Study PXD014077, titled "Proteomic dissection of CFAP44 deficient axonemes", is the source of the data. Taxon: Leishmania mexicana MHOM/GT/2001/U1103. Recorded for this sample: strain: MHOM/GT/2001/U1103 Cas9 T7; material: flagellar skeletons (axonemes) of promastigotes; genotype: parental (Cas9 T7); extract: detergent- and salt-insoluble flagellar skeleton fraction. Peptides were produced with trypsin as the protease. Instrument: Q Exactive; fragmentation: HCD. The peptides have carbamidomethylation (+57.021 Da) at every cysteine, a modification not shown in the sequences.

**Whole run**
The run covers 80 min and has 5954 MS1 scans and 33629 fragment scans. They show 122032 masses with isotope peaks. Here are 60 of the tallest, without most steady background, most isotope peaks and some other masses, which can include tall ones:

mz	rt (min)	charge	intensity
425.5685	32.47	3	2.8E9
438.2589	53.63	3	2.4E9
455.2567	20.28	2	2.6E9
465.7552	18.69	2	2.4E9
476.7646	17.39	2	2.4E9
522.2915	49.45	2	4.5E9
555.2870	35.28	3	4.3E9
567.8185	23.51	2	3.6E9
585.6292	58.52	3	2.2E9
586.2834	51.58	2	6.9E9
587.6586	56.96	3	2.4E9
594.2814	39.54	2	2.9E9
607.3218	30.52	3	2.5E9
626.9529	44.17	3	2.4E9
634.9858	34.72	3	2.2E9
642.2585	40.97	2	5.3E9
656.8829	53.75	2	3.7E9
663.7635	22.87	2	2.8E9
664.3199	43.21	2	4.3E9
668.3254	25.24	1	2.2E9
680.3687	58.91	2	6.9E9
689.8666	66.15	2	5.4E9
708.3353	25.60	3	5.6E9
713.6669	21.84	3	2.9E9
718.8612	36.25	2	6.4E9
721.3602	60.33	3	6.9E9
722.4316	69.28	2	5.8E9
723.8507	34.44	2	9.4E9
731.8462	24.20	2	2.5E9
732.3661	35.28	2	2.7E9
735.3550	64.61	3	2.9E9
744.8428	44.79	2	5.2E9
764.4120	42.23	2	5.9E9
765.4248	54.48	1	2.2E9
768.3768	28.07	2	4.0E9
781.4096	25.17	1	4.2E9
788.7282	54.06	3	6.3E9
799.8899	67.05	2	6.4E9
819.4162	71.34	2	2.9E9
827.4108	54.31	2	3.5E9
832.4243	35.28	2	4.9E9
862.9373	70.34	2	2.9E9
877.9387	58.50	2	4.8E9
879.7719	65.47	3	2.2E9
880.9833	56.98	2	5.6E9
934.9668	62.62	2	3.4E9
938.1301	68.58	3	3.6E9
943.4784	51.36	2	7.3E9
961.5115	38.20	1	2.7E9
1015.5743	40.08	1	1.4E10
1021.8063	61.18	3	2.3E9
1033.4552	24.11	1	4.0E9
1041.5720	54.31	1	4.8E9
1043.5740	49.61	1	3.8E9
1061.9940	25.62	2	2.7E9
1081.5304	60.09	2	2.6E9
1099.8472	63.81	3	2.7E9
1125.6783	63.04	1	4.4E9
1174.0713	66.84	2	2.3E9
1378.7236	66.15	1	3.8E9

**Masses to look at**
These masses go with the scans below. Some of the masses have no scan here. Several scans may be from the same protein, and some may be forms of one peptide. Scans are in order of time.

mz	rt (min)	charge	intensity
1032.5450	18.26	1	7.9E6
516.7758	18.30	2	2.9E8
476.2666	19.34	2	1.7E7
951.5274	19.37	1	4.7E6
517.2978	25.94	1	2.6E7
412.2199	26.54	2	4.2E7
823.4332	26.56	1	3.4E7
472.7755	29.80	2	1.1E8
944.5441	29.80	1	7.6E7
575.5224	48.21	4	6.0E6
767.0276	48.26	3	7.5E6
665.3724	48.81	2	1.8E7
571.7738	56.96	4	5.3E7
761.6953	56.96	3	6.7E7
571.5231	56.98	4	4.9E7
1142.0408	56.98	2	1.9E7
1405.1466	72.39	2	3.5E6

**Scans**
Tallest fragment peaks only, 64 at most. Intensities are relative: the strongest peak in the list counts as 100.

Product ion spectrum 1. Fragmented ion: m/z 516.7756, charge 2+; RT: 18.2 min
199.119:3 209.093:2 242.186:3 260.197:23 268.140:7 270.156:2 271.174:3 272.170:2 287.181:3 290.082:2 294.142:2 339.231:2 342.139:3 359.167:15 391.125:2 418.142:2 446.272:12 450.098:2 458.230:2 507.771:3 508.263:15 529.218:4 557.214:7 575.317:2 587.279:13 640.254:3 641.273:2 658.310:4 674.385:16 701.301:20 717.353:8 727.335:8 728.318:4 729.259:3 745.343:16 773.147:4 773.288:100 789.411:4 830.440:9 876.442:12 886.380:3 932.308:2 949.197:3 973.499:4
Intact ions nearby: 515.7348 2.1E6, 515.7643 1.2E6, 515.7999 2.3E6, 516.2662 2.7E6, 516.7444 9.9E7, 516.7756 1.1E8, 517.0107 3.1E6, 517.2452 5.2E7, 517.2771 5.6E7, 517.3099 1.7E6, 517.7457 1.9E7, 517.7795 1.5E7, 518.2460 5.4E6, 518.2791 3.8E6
Call: RSDVEASIR (0.99)
Peak labels: {"y4": 446.272, "y5": 575.317, "y6": 674.385, "y7": 789.411, "y8": 876.442, "b3": 359.167, "b4": 458.230, "b5": 587.279, "b5(2+)": 294.142, "b6": 658.310, "b7": 745.343, "y2-NH3": 271.174, "b3-NH3": 342.139, "b7-H2O": 727.335, "b7-NH3": 728.318, "a7": 717.353, "precursor-H2O(2+)": 507.771, "precursor-NH3(2+)": 508.263}

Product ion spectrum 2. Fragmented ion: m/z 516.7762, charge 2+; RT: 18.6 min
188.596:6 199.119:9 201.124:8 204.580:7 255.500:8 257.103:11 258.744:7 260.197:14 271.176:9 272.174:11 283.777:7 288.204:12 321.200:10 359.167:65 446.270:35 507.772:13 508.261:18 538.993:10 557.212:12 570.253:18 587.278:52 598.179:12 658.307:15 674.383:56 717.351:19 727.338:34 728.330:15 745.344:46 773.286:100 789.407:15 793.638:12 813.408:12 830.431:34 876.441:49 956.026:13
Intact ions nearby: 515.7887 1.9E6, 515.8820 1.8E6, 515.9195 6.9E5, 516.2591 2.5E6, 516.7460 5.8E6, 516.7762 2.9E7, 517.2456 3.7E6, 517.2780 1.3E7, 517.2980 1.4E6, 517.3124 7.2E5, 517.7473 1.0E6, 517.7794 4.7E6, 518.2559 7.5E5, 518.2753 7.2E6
The same precursor as scan 1 and at about the same time. Recurring here: scan 1's b3, b5, b6, b7, y4, y6, y7 and y8.
Call: RSDVEASIR (0.99)
Peak labels: {"y2": 288.204, "y4": 446.270, "y6": 674.383, "y7": 789.407, "y8": 876.441, "b3": 359.167, "b5": 587.278, "b6": 658.307, "b7": 745.344, "y2-NH3": 271.176, "b5-NH3": 570.253, "b7-H2O": 727.338, "b7-NH3": 728.330, "a7": 717.351, "precursor-H2O(2+)": 507.772, "precursor-NH3(2+)": 508.261, "internal SI": 201.124}

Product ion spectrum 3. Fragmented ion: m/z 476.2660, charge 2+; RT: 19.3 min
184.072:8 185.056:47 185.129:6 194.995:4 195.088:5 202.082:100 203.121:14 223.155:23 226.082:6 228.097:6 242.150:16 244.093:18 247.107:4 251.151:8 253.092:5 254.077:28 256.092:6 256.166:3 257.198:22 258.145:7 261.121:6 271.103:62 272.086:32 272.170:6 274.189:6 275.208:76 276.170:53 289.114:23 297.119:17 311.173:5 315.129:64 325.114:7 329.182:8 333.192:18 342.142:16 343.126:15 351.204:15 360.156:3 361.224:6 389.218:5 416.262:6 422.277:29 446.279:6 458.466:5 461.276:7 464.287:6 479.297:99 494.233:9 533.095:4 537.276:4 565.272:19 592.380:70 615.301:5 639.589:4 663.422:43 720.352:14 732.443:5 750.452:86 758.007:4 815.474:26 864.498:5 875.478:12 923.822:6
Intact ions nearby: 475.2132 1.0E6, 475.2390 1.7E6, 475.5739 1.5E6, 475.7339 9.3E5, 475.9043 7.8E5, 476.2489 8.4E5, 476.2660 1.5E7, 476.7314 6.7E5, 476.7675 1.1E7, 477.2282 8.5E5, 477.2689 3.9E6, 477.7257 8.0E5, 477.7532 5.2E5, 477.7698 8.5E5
Call: SNSAIGFKK (0.99)
Peak labels: {"y2": 275.208, "y3": 422.277, "y4": 479.297, "y5": 592.380, "y6": 663.422, "y7": 750.452, "y8": 864.498, "b2": 202.082, "b3": 289.114, "b4": 360.156, "y2-H2O": 257.198, "y7-H2O": 732.443, "b2-H2O": 184.072, "b2-NH3": 185.056, "b3-H2O": 271.103, "b3-NH3": 272.086, "b4-H2O": 342.142, "b4-NH3": 343.126, "a3": 261.121, "internal AI": 185.129, "internal AIG": 242.150, "internal FK": 276.170, "internal SAIG": 329.182, "internal GFK": 333.192, "internal AIGF": 389.218, "internal IGFK": 446.279}

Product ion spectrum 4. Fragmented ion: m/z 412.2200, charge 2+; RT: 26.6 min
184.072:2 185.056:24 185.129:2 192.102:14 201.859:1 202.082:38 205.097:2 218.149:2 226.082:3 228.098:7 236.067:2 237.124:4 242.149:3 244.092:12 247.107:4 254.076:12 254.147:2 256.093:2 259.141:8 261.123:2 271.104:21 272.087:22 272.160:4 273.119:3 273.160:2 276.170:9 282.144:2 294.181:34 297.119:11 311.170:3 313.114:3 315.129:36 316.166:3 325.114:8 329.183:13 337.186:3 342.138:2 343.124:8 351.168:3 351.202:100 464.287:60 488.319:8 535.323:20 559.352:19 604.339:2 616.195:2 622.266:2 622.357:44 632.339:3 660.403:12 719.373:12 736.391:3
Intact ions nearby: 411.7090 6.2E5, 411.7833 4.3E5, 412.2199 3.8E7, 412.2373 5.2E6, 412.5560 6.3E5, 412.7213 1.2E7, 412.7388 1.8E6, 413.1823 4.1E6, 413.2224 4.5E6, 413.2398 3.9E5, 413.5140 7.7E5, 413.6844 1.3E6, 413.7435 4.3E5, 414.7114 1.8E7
Against scan 3, this peptide measures about 128.09 Da lighter. Recurring here: that scan's b2. Shifted by that mass: scan 3's y3 to 294.181 (y2 here), y4 to 351.202 (y3 here), y5 to 464.287 (y4 here), y6 to 535.323 (y5 here), y7 to 622.357 (y6 here).
Call: SNSAIGFK (0.99)
Peak labels: {"y2": 294.181, "y3": 351.202, "y4": 464.287, "y5": 535.323, "y6": 622.357, "y7": 736.391, "b2": 202.082, "y2-H2O": 276.170, "y6-H2O": 604.339, "y7-NH3": 719.373, "b2-H2O": 184.072, "b2-NH3": 185.056, "b3-H2O": 271.104, "b3-NH3": 272.087, "b4-H2O": 342.138, "b4-NH3": 343.124, "internal AI": 185.129, "internal GF": 205.097, "internal AIG": 242.149, "internal SAI-H2O": 254.147, "internal SAI": 272.160, "internal NSA": 273.119, "internal SAIG": 329.183}

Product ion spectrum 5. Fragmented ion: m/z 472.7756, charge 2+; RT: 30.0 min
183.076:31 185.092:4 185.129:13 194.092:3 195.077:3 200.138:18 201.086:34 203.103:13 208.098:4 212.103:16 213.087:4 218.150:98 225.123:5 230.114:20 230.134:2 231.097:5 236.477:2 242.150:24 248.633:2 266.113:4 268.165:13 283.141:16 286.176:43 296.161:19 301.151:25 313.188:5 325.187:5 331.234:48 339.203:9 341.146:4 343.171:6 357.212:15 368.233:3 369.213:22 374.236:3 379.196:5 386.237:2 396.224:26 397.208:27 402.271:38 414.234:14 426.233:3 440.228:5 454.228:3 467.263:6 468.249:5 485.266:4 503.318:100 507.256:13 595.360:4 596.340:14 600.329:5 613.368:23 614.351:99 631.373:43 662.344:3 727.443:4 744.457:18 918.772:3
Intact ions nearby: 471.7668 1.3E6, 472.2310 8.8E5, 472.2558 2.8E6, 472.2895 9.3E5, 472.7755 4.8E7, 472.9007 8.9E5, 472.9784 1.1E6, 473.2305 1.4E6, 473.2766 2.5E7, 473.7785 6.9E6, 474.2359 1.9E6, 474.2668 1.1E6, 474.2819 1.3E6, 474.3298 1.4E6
Call: EALQTALAK (0.99)
Peak labels: {"y2": 218.150, "y3": 331.234, "y4": 402.271, "y5": 503.318, "y6": 631.373, "y7": 744.457, "b2": 201.086, "y2-H2O": 200.138, "y6-H2O": 613.368, "y6-NH3": 614.351, "b2-H2O": 183.076, "b3-H2O": 296.161, "a3": 286.176, "internal AL": 185.129, "internal QT-H2O": 212.103, "internal QT": 230.114, "internal LQ": 242.150, "internal QTA-H2O": 283.141, "internal QTA": 301.151, "internal ALQ": 313.188, "internal TALA": 357.212, "internal ALQT": 414.234}

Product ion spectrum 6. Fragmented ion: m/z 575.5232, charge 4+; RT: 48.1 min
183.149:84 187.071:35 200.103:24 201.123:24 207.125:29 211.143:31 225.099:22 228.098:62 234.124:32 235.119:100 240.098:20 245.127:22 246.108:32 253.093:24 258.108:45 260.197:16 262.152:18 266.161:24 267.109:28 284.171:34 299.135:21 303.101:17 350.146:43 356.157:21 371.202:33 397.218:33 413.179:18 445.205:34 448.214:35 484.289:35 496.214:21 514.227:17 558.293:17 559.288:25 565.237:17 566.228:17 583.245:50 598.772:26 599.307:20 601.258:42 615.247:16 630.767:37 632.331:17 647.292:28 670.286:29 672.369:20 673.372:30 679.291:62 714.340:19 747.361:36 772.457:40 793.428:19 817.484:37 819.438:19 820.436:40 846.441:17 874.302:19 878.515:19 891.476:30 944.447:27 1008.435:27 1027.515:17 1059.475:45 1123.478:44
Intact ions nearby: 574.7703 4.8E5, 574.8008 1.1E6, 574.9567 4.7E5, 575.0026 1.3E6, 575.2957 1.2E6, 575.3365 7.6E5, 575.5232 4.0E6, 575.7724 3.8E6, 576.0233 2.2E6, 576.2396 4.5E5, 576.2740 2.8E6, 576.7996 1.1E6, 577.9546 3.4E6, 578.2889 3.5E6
Call: SGTAGGTSIPLPHDFM[Oxidation]DDLSHK (0.90)
Peak labels: {"y2": 284.171, "y3": 371.202, "y4": 484.289, "y5": 599.307, "y6": 714.340, "y8": 1008.435, "y9": 1123.478, "y10(2+)": 630.767, "y11(2+)": 679.291, "b3": 246.108, "y2-H2O": 266.161, "y8-CH4SO": 944.447, "y8-NH3(2+)": 496.214, "y9-CH4SO": 1059.475, "y10-CH4SO(2+)": 598.772, "y11-CH4SO(2+)": 647.292, "y11-H2O(2+)": 670.286, "b3-H2O": 228.098, "b4-H2O": 299.135, "b5-H2O": 356.157, "b6-H2O": 413.179, "b7-H2O": 514.227, "b8-H2O": 601.258, "internal PHD": 350.146}

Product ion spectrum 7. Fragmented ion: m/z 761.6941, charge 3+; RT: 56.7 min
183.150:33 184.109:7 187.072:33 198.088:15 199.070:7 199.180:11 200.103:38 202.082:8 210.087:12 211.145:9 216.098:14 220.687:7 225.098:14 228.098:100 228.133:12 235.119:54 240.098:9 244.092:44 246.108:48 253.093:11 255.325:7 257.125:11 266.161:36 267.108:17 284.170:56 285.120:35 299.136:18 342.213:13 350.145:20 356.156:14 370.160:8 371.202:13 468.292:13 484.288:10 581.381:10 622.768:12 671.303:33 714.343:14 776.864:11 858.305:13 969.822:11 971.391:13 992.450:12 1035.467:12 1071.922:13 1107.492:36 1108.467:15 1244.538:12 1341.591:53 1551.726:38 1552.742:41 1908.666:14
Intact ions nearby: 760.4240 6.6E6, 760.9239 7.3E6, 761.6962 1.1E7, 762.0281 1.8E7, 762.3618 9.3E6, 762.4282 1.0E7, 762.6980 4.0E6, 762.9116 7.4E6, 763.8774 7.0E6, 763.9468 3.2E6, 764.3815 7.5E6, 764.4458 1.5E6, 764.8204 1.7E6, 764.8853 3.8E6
Against scan 6, the neutral mass is about 16.00 Da lighter. Recurring here: that scan's b3, y2, y3, y4 and y6. Shifted by that mass, divided by the ion's charge: that scan's y8 to 992.450, y10(2+) to 622.768, y11(2+) to 671.303.
Call: SGTAGGTSIPLPHDFMDDLSHK (0.90)
Peak labels: {"y2": 284.170, "y3": 371.202, "y4": 484.288, "y6": 714.343, "y8": 992.450, "y10": 1244.538, "y10(2+)": 622.768, "y11": 1341.591, "y11(2+)": 671.303, "y13": 1551.726, "b3": 246.108, "y2-H2O": 266.161, "b3-H2O": 228.098, "b4-H2O": 299.136, "b5-H2O": 356.156, "internal IP-CO": 183.150, "internal GGT-H2O": 198.088, "internal IP": 211.145, "internal GGT": 216.098, "internal SH": 225.098, "internal PH": 235.119, "internal HD": 253.093, "internal PHD": 350.145, "y13 isotope": 1552.742}

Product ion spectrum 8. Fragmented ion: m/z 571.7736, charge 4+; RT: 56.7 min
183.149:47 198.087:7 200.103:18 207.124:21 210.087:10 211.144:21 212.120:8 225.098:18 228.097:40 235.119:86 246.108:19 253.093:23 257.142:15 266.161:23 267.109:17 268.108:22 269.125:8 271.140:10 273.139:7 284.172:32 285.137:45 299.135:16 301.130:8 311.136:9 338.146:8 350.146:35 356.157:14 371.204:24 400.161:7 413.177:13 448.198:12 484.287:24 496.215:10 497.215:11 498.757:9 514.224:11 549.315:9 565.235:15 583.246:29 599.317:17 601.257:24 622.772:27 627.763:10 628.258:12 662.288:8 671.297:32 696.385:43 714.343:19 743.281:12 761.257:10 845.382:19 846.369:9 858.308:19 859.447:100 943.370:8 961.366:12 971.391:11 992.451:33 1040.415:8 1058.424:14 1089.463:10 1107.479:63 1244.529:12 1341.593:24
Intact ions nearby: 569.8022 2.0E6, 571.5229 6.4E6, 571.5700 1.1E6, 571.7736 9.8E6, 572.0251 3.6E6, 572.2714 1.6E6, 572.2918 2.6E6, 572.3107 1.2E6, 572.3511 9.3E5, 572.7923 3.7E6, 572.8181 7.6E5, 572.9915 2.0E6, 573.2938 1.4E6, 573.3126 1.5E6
Call: SGTAGGTSIPLPHDFMDDLSHK picked at isotope +1 (0.99)
Peak labels: {"y2": 284.172, "y3": 371.204, "y4": 484.287, "y5": 599.317, "y6": 714.343, "y7": 845.382, "y8": 992.451, "y9": 1107.479, "y10": 1244.529, "y10(2+)": 622.772, "y11": 1341.593, "y11(2+)": 671.297, "b3": 246.108, "y2-H2O": 266.161, "y9-H2O": 1089.463, "y11-H2O(2+)": 662.288, "b3-H2O": 228.097, "b4-H2O": 299.135, "b5-H2O": 356.157, "b6-H2O": 413.177, "b7-H2O": 514.224, "b8-H2O": 601.257, "internal PHD": 350.146, "internal HDF": 400.161, "internal PHDF": 497.215, "internal PHDFM": 628.258, "internal PHDFMD": 743.281}

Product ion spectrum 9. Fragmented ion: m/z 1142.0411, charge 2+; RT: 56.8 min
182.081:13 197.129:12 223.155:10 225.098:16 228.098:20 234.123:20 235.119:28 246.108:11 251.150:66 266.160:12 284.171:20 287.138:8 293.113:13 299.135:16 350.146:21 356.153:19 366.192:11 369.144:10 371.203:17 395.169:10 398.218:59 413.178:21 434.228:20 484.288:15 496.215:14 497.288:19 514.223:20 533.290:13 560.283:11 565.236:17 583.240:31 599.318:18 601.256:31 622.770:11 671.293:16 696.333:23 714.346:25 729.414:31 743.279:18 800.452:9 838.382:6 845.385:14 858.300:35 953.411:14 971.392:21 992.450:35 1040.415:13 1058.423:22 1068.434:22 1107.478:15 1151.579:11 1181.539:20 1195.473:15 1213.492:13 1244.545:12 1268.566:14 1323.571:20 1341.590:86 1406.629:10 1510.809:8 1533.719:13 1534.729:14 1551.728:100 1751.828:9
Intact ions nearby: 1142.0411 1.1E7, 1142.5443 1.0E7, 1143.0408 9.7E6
Same neutral mass as scan 7, in a different charge state and at about the same time. Shared peaks include scan 7's y3, y4, y6, y8, y10, y11, y11(2+) and y13.
Call: SGTAGGTSIPLPHDFMDDLSHK (0.99)
Peak labels: {"y2": 284.171, "y3": 371.203, "y4": 484.288, "y5": 599.318, "y6": 714.346, "y7": 845.385, "y8": 992.450, "y9": 1107.478, "y10": 1244.545, "y11": 1341.590, "y11(2+)": 671.293, "y13": 1551.728, "y15": 1751.828, "b3": 246.108, "y2-H2O": 266.160, "y6-H2O": 696.333, "y11-H2O": 1323.571, "y13-H2O": 1533.719, "b3-H2O": 228.098, "b4-H2O": 299.135, "b5-H2O": 356.153, "b6-H2O": 413.178, "b7-H2O": 514.223, "b8-H2O": 601.256, "internal SH": 225.098, "internal PH": 235.119, "internal PHD": 350.146, "internal PLPHD": 560.283, "internal PHDFMD": 743.279, "y13-H2O isotope": 1534.729}

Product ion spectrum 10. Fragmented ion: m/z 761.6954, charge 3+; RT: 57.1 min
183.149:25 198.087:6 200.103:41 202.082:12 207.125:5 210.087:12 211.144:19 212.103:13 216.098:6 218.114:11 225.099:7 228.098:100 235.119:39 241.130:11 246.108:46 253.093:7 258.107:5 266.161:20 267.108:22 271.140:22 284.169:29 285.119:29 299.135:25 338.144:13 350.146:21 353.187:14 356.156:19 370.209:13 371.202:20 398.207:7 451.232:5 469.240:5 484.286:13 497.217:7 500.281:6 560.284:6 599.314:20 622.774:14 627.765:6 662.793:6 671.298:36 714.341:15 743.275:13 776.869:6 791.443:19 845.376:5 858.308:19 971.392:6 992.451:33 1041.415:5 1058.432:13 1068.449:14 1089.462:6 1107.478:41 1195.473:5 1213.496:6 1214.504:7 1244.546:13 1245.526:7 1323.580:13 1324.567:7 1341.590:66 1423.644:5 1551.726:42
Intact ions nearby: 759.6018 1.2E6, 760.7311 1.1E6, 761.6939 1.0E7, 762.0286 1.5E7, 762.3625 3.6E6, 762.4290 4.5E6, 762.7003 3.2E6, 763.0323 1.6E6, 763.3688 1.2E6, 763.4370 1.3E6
The same neutral mass as scan 9, at another charge and at about the same time. Shared peaks include scan 9's y6, y7, y8, y9, y10, y11, y11(2+) and y13.
Call: SGTAGGTSIPLPHDFMDDLSHK (0.99)
Peak labels: {"y2": 284.169, "y3": 371.202, "y4": 484.286, "y5": 599.314, "y6": 714.341, "y7": 845.376, "y8": 992.451, "y9": 1107.478, "y10": 1244.546, "y10(2+)": 622.774, "y11": 1341.590, "y11(2+)": 671.298, "y13": 1551.726, "b3": 246.108, "y2-H2O": 266.161, "y9-H2O": 1089.462, "y11-H2O": 1323.580, "y11-NH3": 1324.567, "b3-H2O": 228.098, "b4-H2O": 299.135, "b5-H2O": 356.156, "a3": 218.114, "internal IP-CO": 183.149, "internal GGT-H2O": 198.087, "internal PH-CO": 207.125, "internal IP": 211.144, "internal GGT": 216.098, "internal SH": 225.099, "internal PH": 235.119, "internal HD": 253.093, "internal PHD": 350.146, "internal PHDF": 497.217, "internal PLPHD": 560.284}

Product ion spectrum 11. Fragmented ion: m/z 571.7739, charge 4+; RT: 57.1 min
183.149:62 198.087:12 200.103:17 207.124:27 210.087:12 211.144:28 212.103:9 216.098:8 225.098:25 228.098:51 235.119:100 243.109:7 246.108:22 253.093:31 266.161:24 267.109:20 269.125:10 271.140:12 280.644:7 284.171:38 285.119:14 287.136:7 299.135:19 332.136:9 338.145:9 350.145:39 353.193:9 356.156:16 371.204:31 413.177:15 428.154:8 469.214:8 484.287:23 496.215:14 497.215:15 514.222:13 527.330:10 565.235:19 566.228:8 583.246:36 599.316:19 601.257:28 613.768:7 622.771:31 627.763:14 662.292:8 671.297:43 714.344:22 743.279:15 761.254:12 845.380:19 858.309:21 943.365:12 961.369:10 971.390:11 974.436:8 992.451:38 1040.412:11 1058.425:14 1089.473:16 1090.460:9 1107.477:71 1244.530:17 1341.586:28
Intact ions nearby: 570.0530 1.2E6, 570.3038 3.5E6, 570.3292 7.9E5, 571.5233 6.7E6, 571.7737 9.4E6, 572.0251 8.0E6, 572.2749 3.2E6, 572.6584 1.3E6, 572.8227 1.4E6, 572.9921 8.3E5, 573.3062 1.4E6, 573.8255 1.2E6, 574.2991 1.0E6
Call: SGTAGGTSIPLPHDFMDDLSHK picked at isotope +1 (0.99)
Peak labels: {"y2": 284.171, "y3": 371.204, "y4": 484.287, "y5": 599.316, "y6": 714.344, "y7": 845.380, "y8": 992.451, "y9": 1107.477, "y10": 1244.530, "y10(2+)": 622.771, "y11": 1341.586, "y11(2+)": 671.297, "b3": 246.108, "y2-H2O": 266.161, "y3-H2O": 353.193, "y8-H2O": 974.436, "y9-H2O": 1089.473, "y10-H2O(2+)": 613.768, "y11-H2O(2+)": 662.292, "b3-H2O": 228.098, "b4-H2O": 299.135, "b5-H2O": 356.156, "b6-H2O": 413.177, "b7-H2O": 514.222, "b8-H2O": 601.257, "internal IP-CO": 183.149, "internal GGT-H2O": 198.087, "internal PH-CO": 207.124, "internal IP": 211.144, "internal GGT": 216.098, "internal SH": 225.098, "internal PH": 235.119, "internal HD": 253.093, "internal GTAG": 287.136, "internal PHD": 350.145, "internal PHDF": 497.215, "internal PHDFMD": 743.279}

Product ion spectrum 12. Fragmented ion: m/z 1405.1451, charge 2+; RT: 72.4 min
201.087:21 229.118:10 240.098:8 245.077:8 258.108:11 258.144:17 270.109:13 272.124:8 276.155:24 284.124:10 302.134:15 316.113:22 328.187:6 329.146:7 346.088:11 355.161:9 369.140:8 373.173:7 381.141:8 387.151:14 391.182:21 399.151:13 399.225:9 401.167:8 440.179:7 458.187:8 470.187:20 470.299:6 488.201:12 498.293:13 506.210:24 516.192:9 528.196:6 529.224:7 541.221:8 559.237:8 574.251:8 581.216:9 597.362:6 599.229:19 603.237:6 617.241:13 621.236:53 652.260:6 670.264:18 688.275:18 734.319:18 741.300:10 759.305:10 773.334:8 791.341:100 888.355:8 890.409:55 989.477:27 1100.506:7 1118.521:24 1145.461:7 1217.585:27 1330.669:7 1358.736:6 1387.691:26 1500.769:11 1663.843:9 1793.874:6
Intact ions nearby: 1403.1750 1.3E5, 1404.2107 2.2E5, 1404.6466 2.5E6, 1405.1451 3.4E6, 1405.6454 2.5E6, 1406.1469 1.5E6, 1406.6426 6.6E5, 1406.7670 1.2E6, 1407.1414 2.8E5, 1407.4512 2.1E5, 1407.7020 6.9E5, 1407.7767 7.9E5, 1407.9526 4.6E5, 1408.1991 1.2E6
Call: AEDATEAAEQEYLGIVEVVGIDDDEK picked at isotope +1 (0.95) or AEDATEAAEQ[Deamidated]EYLGIVEVVGIDDDEK (0.05)
Peak labels for the leading candidate: {"y2": 276.155, "y3": 391.182, "y4": 506.210, "y5": 621.236, "y6": 734.319, "y7": 791.341, "y8": 890.409, "y9": 989.477, "y10": 1118.521, "y11": 1217.585, "y12": 1330.669, "y13": 1387.691, "y14": 1500.769, "y15": 1663.843, "b2": 201.087, "b3": 316.113, "b4": 387.151, "b5": 488.201, "b6": 617.241, "b7": 688.275, "b9": 888.355, "b11": 1145.461, "y2-H2O": 258.144, "y3-H2O": 373.173, "y7-H2O": 773.334, "y10-H2O": 1100.506, "b4-H2O": 369.140, "b5-H2O": 470.187, "b6-H2O": 599.229, "b7-H2O": 670.264, "b8-H2O": 741.300, "internal VE": 229.118, "internal EQ-H2O": 240.098, "internal ED": 245.077, "internal EQ": 258.108, "internal EAA": 272.124, "internal ATE-H2O": 284.124, "internal ATE": 302.134, "internal VEV": 328.187, "internal AEQ": 329.146, "internal DDD": 346.088, "internal GIVE": 399.225, "internal EAAE": 401.167, "internal AEQE": 458.187}

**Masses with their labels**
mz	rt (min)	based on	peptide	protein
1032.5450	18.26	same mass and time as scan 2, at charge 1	RSDVEASIR	Uncharacterized protein (E9AZ25)
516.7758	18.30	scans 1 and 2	RSDVEASIR	Uncharacterized protein (E9AZ25)
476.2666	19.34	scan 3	SNSAIGFKK	Uncharacterized protein (E9AZ25)
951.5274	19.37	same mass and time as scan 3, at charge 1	SNSAIGFKK	Uncharacterized protein (E9AZ25)
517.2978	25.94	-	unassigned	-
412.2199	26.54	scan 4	SNSAIGFK	Uncharacterized protein (E9AZ25)
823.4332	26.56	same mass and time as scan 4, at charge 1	SNSAIGFK	Uncharacterized protein (E9AZ25)
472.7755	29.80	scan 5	EALQTALAK	Uncharacterized protein (E9AZ25)
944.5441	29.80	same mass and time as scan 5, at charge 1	EALQTALAK	Uncharacterized protein (E9AZ25)
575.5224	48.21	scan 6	SGTAGGTSIPLPHDFM[Oxidation]DDLSHK	Uncharacterized protein (E9AZ25)
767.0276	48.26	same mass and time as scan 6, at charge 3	SGTAGGTSIPLPHDFM[Oxidation]DDLSHK	Uncharacterized protein (E9AZ25)
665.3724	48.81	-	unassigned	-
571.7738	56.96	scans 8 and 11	SGTAGGTSIPLPHDFMDDLSHK picked at isotope +1	Uncharacterized protein (E9AZ25)
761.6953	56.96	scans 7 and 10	SGTAGGTSIPLPHDFMDDLSHK	Uncharacterized protein (E9AZ25)
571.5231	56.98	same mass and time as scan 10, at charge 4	SGTAGGTSIPLPHDFMDDLSHK	Uncharacterized protein (E9AZ25)
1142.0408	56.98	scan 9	SGTAGGTSIPLPHDFMDDLSHK	Uncharacterized protein (E9AZ25)
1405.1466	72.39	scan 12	AEDATEAAEQEYLGIVEVVGIDDDEK picked at isotope +1	Uncharacterized protein (E9AZ25)

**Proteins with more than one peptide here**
- Scans 1, 2, 3, 4, 5, 6, 7, 8, 9, 10, 11 and 12: 6 peptides of Uncharacterized protein (LMXM_27_1220, E9AZ25). These scans cover residues 75-105 and 115-158 of its 416 residues.